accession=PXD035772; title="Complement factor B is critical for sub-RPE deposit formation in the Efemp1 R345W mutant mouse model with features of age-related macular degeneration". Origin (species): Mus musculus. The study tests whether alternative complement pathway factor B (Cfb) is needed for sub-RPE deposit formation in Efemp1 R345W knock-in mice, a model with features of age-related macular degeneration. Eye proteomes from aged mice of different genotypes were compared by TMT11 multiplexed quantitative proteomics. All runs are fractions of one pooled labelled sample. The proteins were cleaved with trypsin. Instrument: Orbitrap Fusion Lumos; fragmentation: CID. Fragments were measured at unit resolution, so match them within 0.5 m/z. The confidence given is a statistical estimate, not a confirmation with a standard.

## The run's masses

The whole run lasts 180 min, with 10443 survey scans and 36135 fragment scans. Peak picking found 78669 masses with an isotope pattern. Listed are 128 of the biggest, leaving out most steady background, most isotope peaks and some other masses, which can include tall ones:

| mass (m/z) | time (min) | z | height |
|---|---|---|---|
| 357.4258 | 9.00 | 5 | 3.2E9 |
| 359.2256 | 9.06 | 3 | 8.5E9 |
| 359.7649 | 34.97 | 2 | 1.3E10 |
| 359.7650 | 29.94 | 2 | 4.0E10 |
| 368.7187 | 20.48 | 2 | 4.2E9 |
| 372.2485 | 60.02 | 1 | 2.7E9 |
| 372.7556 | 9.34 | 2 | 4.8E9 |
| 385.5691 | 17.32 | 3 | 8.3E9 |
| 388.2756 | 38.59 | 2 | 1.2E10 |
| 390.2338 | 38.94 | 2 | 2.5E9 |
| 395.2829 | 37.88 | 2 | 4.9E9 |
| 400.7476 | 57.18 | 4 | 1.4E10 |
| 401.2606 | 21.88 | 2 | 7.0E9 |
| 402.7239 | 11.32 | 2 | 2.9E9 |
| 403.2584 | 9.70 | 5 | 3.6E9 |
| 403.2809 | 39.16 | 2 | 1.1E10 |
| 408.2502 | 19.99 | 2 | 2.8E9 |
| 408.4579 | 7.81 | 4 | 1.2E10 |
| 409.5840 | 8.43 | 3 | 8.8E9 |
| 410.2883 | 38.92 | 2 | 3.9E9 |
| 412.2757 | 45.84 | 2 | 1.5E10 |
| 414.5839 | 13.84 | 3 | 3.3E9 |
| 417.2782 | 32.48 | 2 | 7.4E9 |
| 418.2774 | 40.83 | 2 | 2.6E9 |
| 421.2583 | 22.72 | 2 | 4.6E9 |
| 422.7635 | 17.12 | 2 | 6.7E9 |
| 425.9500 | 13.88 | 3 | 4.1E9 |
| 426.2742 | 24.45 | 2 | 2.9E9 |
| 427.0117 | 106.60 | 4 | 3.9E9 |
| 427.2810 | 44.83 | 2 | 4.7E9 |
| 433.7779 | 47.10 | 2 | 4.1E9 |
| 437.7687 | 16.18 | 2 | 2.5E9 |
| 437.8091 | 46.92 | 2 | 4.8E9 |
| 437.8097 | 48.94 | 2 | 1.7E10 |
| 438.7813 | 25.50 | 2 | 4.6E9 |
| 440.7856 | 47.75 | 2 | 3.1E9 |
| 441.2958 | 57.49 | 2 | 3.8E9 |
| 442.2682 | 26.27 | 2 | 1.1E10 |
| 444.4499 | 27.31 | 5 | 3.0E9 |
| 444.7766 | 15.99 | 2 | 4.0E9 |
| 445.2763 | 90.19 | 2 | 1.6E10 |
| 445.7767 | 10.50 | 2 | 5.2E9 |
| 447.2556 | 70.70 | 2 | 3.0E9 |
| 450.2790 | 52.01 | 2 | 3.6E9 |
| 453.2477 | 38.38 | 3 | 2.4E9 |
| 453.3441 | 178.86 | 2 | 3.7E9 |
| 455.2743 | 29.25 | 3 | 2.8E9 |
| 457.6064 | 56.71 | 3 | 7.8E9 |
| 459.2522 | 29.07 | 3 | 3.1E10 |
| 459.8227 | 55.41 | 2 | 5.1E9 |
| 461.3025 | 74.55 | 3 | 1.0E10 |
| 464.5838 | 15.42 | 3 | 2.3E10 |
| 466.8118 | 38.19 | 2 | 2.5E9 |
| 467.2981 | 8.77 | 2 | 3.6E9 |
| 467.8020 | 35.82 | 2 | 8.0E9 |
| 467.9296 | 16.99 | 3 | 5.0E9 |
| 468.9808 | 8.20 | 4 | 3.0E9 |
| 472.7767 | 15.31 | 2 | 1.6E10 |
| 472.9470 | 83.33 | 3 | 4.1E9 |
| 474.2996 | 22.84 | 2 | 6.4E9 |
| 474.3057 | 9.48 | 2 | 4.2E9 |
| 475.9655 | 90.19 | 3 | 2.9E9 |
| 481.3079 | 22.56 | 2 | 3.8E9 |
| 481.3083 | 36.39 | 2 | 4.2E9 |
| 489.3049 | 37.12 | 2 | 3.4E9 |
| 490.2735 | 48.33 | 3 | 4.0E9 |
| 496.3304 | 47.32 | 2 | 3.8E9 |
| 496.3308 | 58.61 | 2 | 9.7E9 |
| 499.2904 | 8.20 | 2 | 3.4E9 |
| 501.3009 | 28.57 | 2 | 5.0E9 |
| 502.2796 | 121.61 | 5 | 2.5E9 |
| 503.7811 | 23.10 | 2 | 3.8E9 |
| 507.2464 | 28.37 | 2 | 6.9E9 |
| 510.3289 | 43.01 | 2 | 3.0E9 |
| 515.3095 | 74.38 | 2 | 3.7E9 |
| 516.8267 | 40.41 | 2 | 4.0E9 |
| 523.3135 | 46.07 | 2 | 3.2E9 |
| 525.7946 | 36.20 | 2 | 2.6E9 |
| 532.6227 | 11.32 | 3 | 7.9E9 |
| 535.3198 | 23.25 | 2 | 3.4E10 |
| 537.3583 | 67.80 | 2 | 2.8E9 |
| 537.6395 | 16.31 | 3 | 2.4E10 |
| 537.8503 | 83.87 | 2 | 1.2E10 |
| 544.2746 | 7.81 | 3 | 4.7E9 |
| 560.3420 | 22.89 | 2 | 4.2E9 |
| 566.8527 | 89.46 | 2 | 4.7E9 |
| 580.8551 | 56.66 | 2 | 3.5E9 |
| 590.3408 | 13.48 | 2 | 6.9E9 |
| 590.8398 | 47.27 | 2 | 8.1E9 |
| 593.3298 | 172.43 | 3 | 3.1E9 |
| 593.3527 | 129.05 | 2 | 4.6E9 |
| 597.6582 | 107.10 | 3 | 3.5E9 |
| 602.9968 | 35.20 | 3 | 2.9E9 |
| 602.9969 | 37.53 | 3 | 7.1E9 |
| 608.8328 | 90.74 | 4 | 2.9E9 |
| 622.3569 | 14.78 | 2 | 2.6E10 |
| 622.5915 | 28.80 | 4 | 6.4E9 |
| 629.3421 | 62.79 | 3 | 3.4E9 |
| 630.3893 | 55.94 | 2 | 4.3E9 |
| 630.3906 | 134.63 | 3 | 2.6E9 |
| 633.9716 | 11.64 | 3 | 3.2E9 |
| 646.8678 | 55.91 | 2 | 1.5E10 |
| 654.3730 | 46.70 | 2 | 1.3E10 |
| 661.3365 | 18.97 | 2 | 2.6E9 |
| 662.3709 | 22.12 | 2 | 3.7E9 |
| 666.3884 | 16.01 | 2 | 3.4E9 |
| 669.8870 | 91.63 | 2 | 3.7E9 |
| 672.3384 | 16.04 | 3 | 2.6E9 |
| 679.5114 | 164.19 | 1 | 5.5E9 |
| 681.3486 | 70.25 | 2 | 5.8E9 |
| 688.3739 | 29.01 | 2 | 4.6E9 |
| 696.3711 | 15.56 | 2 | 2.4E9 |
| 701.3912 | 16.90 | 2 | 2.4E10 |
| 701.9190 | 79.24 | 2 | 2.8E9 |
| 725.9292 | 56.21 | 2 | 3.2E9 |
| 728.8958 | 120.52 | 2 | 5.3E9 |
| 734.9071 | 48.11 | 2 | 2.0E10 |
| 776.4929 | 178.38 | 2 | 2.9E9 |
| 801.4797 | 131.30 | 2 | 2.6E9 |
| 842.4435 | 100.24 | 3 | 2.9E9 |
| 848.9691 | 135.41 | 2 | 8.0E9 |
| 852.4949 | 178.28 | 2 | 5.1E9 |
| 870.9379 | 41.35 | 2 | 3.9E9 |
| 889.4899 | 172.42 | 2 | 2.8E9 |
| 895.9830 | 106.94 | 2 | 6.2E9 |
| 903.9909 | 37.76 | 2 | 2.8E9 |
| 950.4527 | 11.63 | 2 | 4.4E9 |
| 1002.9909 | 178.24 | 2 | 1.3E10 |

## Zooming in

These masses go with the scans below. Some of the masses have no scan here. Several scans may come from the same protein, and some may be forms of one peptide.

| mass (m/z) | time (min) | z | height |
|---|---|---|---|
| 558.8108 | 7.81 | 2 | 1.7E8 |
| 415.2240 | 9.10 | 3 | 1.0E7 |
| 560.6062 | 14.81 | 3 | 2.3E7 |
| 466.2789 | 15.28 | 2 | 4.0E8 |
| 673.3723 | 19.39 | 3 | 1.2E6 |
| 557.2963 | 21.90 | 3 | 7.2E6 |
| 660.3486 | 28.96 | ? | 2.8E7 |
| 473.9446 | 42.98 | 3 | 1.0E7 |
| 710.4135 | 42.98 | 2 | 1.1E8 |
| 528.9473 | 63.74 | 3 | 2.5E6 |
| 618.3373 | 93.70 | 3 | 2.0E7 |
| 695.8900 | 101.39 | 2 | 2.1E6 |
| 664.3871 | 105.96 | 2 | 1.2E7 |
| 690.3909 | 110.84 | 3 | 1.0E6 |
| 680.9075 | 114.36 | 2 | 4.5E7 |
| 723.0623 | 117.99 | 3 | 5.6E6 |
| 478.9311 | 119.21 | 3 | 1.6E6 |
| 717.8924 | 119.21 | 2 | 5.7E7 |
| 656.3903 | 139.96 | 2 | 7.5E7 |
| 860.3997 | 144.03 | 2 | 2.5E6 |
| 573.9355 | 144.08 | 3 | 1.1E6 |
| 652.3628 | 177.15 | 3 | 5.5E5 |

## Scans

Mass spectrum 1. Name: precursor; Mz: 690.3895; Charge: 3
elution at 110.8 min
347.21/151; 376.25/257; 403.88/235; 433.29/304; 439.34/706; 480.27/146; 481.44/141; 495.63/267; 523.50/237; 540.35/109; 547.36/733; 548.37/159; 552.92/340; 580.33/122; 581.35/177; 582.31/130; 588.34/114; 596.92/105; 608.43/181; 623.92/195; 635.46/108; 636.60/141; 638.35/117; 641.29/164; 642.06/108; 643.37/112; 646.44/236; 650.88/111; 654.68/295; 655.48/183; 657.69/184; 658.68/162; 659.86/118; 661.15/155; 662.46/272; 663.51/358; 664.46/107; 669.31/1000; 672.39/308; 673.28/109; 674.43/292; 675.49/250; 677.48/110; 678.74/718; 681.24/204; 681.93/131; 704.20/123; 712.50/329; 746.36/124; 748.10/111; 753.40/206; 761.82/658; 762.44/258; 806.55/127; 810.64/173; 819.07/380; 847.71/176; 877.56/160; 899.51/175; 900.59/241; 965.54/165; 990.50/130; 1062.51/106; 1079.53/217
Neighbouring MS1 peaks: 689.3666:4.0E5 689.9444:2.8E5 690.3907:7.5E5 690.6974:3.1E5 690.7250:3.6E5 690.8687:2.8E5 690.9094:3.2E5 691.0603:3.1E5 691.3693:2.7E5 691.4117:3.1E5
Best hit: [TMT6plex]-VGHAVLAINGM[Oxidation]DVNGK[TMT6plex] (99%)
Explained peaks:
mz,ion
376.25,y1
433.29,y2
547.36,y3
646.44,y4
965.54,y7
1079.53,y8
540.35,y8²⁺
596.92,y9²⁺
347.21,b5²⁺
806.55,b6
403.88,b6²⁺
877.56,b7
439.34,b7²⁺
552.92,b9²⁺
712.50,b12²⁺
761.82,b13²⁺
819.07,b14²⁺
847.71,b15²⁺
581.35,b10²⁺ or y15³⁺
548.37,y3 M+1

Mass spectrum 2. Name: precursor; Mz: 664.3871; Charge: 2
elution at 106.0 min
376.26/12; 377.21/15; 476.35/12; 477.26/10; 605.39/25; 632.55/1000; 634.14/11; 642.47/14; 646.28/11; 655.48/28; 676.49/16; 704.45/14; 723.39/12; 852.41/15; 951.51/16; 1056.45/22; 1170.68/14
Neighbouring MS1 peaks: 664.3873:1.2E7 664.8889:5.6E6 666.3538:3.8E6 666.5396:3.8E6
Best hit: [TMT6plex]-FVEVM[Oxidation]TK[TMT6plex] (90%)
Explained peaks:
mz,ion
376.26,y1
377.21,b1
605.39,b3
704.45,b4
655.48,p-H2O²⁺

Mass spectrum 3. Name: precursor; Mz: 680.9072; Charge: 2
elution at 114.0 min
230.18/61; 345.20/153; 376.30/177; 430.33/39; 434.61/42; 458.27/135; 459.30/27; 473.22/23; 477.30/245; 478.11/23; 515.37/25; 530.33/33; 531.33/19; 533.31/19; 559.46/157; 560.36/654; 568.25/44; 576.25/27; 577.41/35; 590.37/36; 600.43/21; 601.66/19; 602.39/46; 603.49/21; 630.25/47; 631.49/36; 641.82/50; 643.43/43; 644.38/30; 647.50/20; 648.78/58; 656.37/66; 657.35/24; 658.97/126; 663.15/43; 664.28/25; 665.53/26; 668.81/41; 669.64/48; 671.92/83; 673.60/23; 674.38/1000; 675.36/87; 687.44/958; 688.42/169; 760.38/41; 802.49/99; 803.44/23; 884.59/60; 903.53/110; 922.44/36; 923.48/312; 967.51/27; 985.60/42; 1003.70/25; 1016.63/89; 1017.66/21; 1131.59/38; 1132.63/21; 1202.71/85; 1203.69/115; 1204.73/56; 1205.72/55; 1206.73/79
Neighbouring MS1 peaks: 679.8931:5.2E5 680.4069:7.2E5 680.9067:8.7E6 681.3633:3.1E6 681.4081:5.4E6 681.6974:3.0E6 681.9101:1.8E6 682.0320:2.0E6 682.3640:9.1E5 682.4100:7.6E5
Best hit: [TMT6plex]-DLTDPITK[TMT6plex] (99%)
Explained peaks:
mz,ion
376.30,y1
477.30,y2
590.37,y3
687.44,y4
802.49,y5
903.53,y6
1016.63,y7
345.20,b1
458.27,b2
559.46,b3
674.38,b4
884.59,b6
985.60,b7
656.37,b4-H2O
967.51,b7-H2O
430.33,a2
671.92,p-H2O²⁺
478.11,y2 M+1
657.35,b4-H2O M+1
675.36,b4 M+1
688.42,y4 M+1
803.44,y5 M+1
1017.66,y7 M+1

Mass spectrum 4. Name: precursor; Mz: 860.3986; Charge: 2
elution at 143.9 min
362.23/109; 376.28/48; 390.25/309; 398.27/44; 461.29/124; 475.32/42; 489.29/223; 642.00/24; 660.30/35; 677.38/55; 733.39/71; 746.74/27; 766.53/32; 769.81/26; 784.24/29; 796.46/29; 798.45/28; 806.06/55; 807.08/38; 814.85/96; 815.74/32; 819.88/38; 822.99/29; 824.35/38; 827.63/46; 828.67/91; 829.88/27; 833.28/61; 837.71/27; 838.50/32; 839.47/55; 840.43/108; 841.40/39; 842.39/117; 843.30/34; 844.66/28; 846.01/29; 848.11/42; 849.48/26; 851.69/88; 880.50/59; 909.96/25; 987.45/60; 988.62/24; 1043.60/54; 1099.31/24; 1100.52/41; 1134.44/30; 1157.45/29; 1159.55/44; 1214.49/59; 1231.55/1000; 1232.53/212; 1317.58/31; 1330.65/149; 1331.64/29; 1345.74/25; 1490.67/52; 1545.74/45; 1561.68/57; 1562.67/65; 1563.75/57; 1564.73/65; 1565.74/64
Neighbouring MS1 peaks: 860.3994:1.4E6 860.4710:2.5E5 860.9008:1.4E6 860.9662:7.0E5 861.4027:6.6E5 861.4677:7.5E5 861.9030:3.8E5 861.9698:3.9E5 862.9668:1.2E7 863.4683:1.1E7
Best hit: [TMT6plex]-C[Carbamidomethyl]VPFFYGGC[Carbamidomethyl]GGNR (99%)
Explained peaks:
mz,ion
677.38,y7
840.43,y8
987.45,y9
1134.44,y10
1231.55,y11
1330.65,y12
390.25,b1
489.29,b2
733.39,b4
880.50,b5
1043.60,b6
1100.52,b7
1157.45,b8
1317.58,b9
1545.74,b12
660.30,y7-NH3
1214.49,y11-NH3
362.23,a1
461.29,a2
851.69,p-H2O²⁺
841.40,y8 M+1
988.62,y9 M+1
1232.53,y11 M+1
1331.64,y12 M+1

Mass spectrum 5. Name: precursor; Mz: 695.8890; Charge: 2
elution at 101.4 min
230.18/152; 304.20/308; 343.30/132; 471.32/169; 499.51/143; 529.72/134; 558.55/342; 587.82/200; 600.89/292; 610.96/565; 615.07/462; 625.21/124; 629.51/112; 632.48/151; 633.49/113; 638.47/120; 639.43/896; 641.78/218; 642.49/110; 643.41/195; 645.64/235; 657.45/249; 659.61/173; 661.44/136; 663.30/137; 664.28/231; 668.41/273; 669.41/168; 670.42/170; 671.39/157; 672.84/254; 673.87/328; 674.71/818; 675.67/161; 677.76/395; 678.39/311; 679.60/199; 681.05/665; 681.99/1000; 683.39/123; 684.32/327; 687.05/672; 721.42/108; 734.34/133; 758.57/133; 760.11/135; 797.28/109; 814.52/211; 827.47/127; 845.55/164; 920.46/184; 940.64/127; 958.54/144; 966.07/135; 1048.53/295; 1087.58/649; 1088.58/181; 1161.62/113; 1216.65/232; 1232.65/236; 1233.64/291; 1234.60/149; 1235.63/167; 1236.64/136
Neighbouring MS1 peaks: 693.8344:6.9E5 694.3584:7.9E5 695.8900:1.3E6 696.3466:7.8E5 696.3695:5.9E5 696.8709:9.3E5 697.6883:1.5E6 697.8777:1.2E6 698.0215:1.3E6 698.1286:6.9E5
Best hit: [TMT6plex]-LQSVTSIEER (99%)
Explained peaks:
mz,ion
304.20,y2
734.34,y6
920.46,y8
1048.53,y9
343.30,b1
471.32,b2
558.55,b3
657.45,b4
758.57,b5
845.55,b6
958.54,b7
1087.58,b8
1216.65,b9
639.43,b4-H2O
827.47,b6-H2O
940.64,b7-H2O
629.51,a4
687.05,p-H2O²⁺
1088.58,b8 M+1

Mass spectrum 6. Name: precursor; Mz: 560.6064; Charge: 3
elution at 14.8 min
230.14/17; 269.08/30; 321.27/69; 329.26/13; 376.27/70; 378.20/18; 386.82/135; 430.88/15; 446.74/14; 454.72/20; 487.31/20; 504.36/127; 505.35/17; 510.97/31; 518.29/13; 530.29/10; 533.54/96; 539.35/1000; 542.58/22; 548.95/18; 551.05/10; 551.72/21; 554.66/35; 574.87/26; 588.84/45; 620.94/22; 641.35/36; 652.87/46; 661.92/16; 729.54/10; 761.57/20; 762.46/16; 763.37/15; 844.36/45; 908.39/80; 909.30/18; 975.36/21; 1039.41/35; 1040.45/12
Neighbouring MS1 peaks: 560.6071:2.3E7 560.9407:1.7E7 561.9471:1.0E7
Best hit: [TMT6plex]-QC[Carbamidomethyl]M[Oxidation]QDMHQK[TMT6plex] (98%)
Explained peaks:
mz,ion
376.27,y1
504.36,y2
641.35,y3
321.27,y3²⁺
386.82,y4²⁺
518.29,b2
908.39,b5
1039.41,b6
588.84,b7²⁺
554.66,p-H2O³⁺
505.35,y2 M+1
909.30,b5 M+1
1040.45,b6 M+1

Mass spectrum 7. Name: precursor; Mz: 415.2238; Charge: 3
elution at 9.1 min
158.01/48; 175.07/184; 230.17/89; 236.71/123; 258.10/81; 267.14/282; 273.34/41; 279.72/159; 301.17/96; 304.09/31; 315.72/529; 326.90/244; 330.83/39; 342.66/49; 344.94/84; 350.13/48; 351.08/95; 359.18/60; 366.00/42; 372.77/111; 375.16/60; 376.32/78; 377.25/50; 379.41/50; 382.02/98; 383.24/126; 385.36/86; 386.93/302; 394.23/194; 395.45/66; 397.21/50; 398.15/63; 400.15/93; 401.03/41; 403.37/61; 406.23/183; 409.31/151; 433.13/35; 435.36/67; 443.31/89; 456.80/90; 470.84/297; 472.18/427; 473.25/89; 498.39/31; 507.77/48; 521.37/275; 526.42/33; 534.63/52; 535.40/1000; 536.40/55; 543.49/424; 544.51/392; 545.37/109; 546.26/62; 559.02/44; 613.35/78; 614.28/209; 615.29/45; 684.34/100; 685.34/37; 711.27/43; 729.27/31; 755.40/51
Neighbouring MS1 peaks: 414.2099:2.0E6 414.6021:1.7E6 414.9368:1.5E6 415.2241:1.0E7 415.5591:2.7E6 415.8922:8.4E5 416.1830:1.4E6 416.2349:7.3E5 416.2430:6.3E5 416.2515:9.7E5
Best hit: [TMT6plex]-ERDAAPAER (99%)
Explained peaks:
mz,ion
175.07,y1
304.09,y2
375.16,y3
472.18,y4
236.71,y4²⁺
543.49,y5
614.28,y6
729.27,y7
443.31,y8²⁺
359.18,b1
258.10,b2²⁺
315.72,b3²⁺
351.08,b4²⁺
386.93,b5²⁺
470.84,b7²⁺
535.40,b8²⁺
409.31,p-H2O³⁺
473.25,y4 M+1
615.29,y6 M+1

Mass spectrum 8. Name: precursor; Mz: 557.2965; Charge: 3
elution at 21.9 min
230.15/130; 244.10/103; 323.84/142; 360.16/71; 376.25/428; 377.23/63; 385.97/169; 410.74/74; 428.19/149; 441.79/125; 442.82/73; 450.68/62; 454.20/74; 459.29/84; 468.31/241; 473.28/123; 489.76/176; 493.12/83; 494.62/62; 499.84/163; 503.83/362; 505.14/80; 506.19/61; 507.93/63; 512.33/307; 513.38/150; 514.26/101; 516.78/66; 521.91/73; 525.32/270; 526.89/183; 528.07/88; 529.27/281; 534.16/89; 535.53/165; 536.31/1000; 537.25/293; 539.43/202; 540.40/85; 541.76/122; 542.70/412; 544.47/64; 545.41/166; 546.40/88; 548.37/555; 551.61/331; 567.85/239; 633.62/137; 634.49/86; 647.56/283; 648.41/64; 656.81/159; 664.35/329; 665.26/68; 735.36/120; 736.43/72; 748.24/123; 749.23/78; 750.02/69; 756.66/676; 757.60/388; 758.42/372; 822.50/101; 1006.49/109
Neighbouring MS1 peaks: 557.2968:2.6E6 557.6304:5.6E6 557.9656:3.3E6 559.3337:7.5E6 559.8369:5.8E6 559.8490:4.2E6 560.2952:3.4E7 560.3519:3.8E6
Best hit: [TMT6plex]-REMTTSAQC[Carbamidomethyl]K[TMT6plex] (99%)
Explained peaks:
mz,ion
376.25,y1
536.31,y2
664.35,y3
735.36,y4
822.50,y5
323.84,b3²⁺
468.31,b6²⁺
1006.49,b7
503.83,b7²⁺
567.85,b8²⁺
459.29,b6-H2O²⁺
551.61,p-H2O³⁺
377.23,y1 M+1
537.25,y2 M+1
665.26,y3 M+1
736.43,y4 M+1

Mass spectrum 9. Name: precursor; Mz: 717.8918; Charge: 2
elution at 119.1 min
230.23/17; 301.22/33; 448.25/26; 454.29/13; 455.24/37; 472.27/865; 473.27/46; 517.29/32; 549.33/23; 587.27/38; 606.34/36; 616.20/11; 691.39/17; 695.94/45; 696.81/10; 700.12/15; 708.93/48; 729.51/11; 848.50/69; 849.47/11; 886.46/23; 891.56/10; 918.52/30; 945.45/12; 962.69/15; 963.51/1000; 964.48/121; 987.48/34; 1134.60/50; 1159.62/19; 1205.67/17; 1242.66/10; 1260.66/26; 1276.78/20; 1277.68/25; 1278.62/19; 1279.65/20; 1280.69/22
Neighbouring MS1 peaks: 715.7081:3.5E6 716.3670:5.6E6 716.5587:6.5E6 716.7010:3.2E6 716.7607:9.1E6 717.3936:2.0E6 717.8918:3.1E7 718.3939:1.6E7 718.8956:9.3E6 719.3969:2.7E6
Best hit: [TMT6plex]-AFTGIEDPVTR (99%)
Explained peaks:
mz,ion
472.27,y4
587.27,y5
886.46,y8
987.48,y9
1134.60,y10
301.22,b1
448.25,b2
549.33,b3
606.34,b4
848.50,b6
963.51,b7
1159.62,b9
1260.66,b10
455.24,y4-NH3
945.45,b7-H2O
1242.66,b10-H2O
708.93,p-H2O²⁺
473.27,y4 M+1
849.47,b6 M+1
964.48,b7 M+1

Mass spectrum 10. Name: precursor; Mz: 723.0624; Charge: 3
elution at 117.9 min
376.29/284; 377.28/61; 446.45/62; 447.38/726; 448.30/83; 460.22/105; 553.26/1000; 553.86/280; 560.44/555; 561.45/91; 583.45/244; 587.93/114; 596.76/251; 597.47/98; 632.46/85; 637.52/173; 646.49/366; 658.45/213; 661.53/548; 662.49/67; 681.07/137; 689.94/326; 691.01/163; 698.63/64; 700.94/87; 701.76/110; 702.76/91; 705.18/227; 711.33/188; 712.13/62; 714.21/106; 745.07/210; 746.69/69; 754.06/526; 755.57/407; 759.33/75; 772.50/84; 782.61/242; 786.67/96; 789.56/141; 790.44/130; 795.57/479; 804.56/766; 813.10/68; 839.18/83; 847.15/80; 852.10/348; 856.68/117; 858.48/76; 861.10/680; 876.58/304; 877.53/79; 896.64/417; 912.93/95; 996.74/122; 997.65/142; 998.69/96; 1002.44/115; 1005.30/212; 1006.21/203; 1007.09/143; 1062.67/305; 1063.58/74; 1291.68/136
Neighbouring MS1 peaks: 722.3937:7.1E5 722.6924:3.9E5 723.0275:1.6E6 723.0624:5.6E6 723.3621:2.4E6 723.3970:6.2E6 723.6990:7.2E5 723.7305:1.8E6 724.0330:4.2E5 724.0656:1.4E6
Best hit: [TMT6plex]-RFQEEADSVSQTLAK[TMT6plex] (99%)
Explained peaks:
mz,ion
376.29,y1
447.38,y2
560.44,y3
661.53,y4
789.56,y5
876.58,y6
1062.67,y8
460.22,b5²⁺
553.26,b7²⁺
596.76,b8²⁺
1291.68,b9
646.49,b9²⁺
804.56,b12²⁺
861.10,b13²⁺
896.64,b14²⁺
858.48,y6-H2O
587.93,b8-H2O²⁺
637.52,b9-H2O²⁺
795.57,b12-H2O²⁺
852.10,b13-H2O²⁺
681.07,b10-H2O²⁺ or y11-NH3²⁺
745.07,b11-H2O²⁺ or y12-H2O²⁺
754.06,y12²⁺ or b11²⁺
772.50,b4-H2O or y5-NH3
377.28,y1 M+1
448.30,y2 M+1
561.45,y3 M+1
662.49,y4 M+1
877.53,y6 M+1
1063.58,y8 M+1

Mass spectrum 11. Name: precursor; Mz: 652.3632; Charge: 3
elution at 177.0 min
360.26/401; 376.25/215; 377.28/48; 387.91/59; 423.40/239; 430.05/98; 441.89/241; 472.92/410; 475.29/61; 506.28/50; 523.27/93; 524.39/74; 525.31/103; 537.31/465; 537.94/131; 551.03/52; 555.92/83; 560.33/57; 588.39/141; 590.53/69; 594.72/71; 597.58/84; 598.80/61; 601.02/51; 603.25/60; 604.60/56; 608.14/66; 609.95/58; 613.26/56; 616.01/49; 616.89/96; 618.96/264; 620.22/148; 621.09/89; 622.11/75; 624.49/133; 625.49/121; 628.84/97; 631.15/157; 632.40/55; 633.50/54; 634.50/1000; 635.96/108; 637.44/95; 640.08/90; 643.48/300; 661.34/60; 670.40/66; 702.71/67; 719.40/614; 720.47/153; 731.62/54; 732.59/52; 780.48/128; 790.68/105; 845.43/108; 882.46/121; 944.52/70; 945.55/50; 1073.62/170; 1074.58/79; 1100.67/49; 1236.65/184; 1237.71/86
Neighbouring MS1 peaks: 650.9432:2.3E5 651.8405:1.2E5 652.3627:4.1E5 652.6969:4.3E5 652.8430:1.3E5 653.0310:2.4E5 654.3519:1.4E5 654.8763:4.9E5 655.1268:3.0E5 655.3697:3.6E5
Best hit: [TMT6plex]-SLAC[Carbamidomethyl]LAVEYPM[Oxidation]VK[TMT6plex] (85%); alternatively [TMT6plex]-SLAC[Carbamidomethyl]LAVEYP[Oxidation]MVK[TMT6plex] (15%)
Explained peaks (first sequence):
mz,ion
376.25,y1
475.29,y2
719.40,y4
360.26,y4²⁺
882.46,y5
441.89,y5²⁺
506.28,y6²⁺
555.92,y7²⁺
661.34,b4
845.43,b6
423.40,b6²⁺
944.52,b7
472.92,b7²⁺
1073.62,b8
537.31,b8²⁺
1236.65,b9
618.96,b9²⁺
790.68,b12²⁺
609.95,b9-H2O²⁺
377.28,y1 M+1
720.47,y4 M+1
945.55,b7 M+1
1074.58,b8 M+1
1237.71,b9 M+1

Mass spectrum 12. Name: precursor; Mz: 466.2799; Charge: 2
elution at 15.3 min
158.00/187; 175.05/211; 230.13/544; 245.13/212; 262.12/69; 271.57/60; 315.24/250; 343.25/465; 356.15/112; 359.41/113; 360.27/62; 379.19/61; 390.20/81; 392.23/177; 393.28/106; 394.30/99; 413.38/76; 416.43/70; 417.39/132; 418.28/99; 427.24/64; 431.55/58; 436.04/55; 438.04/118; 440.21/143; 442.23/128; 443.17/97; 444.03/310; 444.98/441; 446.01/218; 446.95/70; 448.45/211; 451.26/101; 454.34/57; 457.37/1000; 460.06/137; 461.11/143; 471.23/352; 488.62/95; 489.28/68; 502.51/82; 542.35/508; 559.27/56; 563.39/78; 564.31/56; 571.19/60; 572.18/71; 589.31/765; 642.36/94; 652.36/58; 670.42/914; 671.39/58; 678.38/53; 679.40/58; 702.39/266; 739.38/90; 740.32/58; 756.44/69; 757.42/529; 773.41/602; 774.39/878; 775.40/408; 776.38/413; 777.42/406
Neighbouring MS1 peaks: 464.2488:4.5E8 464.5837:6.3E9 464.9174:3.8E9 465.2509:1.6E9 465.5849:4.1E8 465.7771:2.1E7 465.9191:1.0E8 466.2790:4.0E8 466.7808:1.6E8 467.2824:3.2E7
Best hit: [TMT6plex]-LQAAGSR (98%)
Explained peaks:
mz,ion
175.05,y1
262.12,y2
390.20,y4
461.11,y5
589.31,y6
343.25,b1
471.23,b2
542.35,b3
670.42,b5
757.42,b6
245.13,y2-NH3
571.19,y6-H2O
572.18,y6-NH3
454.34,b2-NH3
652.36,b5-H2O
739.38,b6-H2O
315.24,a1
642.36,a5
457.37,p-H2O²⁺
671.39,b5 M+1

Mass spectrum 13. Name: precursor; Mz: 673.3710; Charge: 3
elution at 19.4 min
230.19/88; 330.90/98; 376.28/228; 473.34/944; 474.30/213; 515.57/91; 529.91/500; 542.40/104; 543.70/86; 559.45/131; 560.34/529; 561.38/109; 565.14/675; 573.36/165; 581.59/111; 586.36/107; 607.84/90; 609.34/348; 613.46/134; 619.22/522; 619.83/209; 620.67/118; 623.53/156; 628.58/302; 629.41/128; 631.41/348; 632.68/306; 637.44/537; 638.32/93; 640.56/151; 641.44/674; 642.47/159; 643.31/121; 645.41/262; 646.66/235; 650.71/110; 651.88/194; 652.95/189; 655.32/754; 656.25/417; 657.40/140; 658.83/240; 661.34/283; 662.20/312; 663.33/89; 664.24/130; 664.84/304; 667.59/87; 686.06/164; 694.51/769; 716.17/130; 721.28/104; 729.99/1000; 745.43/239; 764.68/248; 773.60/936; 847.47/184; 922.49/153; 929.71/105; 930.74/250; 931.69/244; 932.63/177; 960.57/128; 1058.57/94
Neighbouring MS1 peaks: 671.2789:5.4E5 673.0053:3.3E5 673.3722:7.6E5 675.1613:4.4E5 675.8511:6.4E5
Best hit: [TMT6plex]-RVTNTQESQNASPK[TMT6plex] (99%)
Explained peaks:
mz,ion
376.28,y1
473.34,y2
560.34,y3
631.41,y4
745.43,y5
960.57,y7
609.34,y9²⁺
586.36,b3
929.71,b6
1058.57,b7
529.91,b7²⁺
573.36,b8²⁺
637.44,b9²⁺
694.51,b10²⁺
729.99,b11²⁺
773.60,b12²⁺
542.40,y3-H2O
613.46,y4-H2O
628.58,b9-H2O²⁺
667.59,p-H2O³⁺
474.30,y2 M+1
561.38,y3 M+1

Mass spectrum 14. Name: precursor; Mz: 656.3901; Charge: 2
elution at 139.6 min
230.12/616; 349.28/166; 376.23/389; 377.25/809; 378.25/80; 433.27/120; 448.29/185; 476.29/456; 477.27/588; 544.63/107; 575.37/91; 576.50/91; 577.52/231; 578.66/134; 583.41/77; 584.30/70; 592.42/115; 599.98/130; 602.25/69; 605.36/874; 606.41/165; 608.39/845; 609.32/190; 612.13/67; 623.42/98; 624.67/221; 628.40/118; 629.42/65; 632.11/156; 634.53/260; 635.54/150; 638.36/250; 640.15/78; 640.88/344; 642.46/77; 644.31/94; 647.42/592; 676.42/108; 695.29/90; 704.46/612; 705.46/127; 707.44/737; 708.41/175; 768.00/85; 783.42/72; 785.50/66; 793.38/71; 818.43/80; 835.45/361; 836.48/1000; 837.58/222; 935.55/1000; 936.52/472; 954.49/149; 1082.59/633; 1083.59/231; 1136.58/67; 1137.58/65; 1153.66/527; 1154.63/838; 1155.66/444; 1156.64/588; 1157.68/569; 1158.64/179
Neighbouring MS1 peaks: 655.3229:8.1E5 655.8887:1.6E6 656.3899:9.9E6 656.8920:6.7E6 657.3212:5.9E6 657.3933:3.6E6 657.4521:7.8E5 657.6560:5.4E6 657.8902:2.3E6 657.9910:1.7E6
Against scan 2, this peptide measures about 15.99 Da lighter. Recurring here: scan 2's b1, b3, b4 and y1.
Best hit: [TMT6plex]-FVEVMTK[TMT6plex] (99%)
Explained peaks:
mz,ion
376.23,y1
477.27,y2
608.39,y3
707.44,y4
836.48,y5
935.55,y6
377.25,b1
476.29,b2
605.36,b3
704.46,b4
835.45,b5
818.43,y5-H2O
349.28,a1
448.29,a2
676.42,a4
647.42,p-H2O²⁺
378.25,b1 M+1
606.41,b3 M+1
609.32,y3 M+1
705.46,b4 M+1
708.41,y4 M+1
837.58,y5 M+1

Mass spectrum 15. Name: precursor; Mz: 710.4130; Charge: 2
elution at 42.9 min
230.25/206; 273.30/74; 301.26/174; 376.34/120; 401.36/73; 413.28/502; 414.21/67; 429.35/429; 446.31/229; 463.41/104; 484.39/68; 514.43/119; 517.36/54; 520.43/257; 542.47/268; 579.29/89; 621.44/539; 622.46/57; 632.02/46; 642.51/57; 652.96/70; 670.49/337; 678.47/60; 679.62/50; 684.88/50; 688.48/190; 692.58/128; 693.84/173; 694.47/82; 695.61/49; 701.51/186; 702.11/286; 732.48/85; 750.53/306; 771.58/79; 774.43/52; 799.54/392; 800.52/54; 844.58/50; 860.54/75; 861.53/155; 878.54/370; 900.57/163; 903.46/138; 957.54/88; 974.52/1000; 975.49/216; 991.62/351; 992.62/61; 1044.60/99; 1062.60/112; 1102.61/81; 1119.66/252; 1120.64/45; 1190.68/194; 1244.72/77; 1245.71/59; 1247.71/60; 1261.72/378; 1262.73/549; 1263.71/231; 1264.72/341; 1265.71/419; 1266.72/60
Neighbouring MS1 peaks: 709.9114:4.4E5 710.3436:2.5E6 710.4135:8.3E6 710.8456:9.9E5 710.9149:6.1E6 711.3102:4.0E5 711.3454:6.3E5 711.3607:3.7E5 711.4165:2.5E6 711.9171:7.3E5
Best hit: [TMT6plex]-AQLQETGSK[TMT6plex] (99%)
Explained peaks:
mz,ion
376.34,y1
463.41,y2
520.43,y3
621.44,y4
750.53,y5
878.54,y6
991.62,y7
1119.66,y8
301.26,b1
429.35,b2
542.47,b3
670.49,b4
799.54,b5
900.57,b6
957.54,b7
1044.60,b8
446.31,y2-NH3
732.48,y5-H2O
860.54,y6-H2O
861.53,y6-NH3
1102.61,y8-NH3
273.30,a1
401.36,a2
514.43,a3
642.51,a4
771.58,a5
701.51,p-H2O²⁺
622.46,y4 M+1
800.52,b5 M+1
992.62,y7 M+1
1120.64,y8 M+1

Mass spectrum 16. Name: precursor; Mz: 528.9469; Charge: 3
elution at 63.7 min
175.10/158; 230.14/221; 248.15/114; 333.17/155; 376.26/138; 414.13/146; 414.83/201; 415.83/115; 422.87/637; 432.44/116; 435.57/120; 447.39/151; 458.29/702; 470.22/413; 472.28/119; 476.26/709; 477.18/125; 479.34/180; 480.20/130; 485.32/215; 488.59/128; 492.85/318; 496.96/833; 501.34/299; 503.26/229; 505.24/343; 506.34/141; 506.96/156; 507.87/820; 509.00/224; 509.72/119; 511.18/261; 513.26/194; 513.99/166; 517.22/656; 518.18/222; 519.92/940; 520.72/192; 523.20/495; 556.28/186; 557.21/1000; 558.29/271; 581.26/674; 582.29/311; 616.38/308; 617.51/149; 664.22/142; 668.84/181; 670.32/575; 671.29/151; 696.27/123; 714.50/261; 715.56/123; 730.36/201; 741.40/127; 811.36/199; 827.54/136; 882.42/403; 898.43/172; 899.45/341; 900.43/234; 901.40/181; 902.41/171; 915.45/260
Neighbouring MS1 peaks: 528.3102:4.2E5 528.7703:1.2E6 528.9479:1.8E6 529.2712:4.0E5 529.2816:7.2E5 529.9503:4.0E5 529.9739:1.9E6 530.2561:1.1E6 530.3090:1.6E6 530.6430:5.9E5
Best hit: [TMT6plex]-SDALNNAISHTGR (99%)
Explained peaks:
mz,ion
175.10,y1
333.17,y3
470.22,y4
557.21,y5
670.32,y6
741.40,y7
503.26,b3
616.38,b4
730.36,b5
422.87,b6²⁺
915.45,b7
458.29,b7²⁺
485.32,y9²⁺ or b3-H2O
523.20,p-H2O³⁺
617.51,b4 M+1
671.29,y6 M+1

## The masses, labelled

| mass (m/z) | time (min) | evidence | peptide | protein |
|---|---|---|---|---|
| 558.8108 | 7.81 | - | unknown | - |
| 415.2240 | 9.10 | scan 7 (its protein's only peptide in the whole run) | [TMT6plex]-ERDAAPAER | Inafm2 (rests on one peptide) |
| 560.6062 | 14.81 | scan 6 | [TMT6plex]-QC[Carbamidomethyl]M[Oxidation]QDMHQK[TMT6plex] | Pdc |
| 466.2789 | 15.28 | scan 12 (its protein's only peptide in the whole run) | [TMT6plex]-LQAAGSR | Kank1 (rests on one peptide) |
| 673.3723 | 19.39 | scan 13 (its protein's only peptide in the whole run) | [TMT6plex]-RVTNTQESQNASPK[TMT6plex] | Ppp1r1c (rests on one peptide) |
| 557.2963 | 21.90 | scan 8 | [TMT6plex]-REMTTSAQC[Carbamidomethyl]K[TMT6plex] | Pcm1 |
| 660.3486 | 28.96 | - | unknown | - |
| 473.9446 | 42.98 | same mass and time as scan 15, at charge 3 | [TMT6plex]-AQLQETGSK[TMT6plex] | Evpl |
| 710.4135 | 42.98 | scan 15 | [TMT6plex]-AQLQETGSK[TMT6plex] | Evpl |
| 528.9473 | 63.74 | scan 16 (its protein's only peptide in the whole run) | [TMT6plex]-SDALNNAISHTGR | Snx33 (rests on one peptide) |
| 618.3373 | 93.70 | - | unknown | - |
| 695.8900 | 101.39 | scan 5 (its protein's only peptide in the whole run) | [TMT6plex]-LQSVTSIEER | Uba3 (rests on one peptide) |
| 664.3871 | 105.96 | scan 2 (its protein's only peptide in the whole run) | [TMT6plex]-FVEVM[Oxidation]TK[TMT6plex] | Stx3 (rests on one peptide) |
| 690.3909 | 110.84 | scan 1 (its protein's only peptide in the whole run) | [TMT6plex]-VGHAVLAINGM[Oxidation]DVNGK[TMT6plex] | Trappc4 (rests on one peptide) |
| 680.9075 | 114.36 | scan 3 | [TMT6plex]-DLTDPITK[TMT6plex] | Evpl |
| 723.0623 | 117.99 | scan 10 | [TMT6plex]-RFQEEADSVSQTLAK[TMT6plex] | Evpl |
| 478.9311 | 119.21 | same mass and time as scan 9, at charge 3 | [TMT6plex]-AFTGIEDPVTR | Evpl |
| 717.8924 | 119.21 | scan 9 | [TMT6plex]-AFTGIEDPVTR | Evpl |
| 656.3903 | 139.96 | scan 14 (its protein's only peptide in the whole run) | [TMT6plex]-FVEVMTK[TMT6plex] | Stx3 (rests on one peptide) |
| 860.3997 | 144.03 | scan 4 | [TMT6plex]-C[Carbamidomethyl]VPFFYGGC[Carbamidomethyl]GGNR | App |
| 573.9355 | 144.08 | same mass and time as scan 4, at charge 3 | [TMT6plex]-C[Carbamidomethyl]VPFFYGGC[Carbamidomethyl]GGNR | App |
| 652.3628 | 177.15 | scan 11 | [TMT6plex]-SLAC[Carbamidomethyl]LAVEYPM[Oxidation]VK[TMT6plex] (site uncertain) | Pdc |

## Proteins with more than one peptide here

- Scans 3, 9, 10 and 15: 4 peptides of Envoplakin (Evpl, Q9D952). These scans cover residues 337-351, 1216-1224, 1903-1913 and 1982-1989 of its 2035 residues.
- Scans 6 and 11: 2 peptides of Phosducin (Pdc, Q9QW08). These scans cover residues 94-102 and 152-164 of its 244 residues.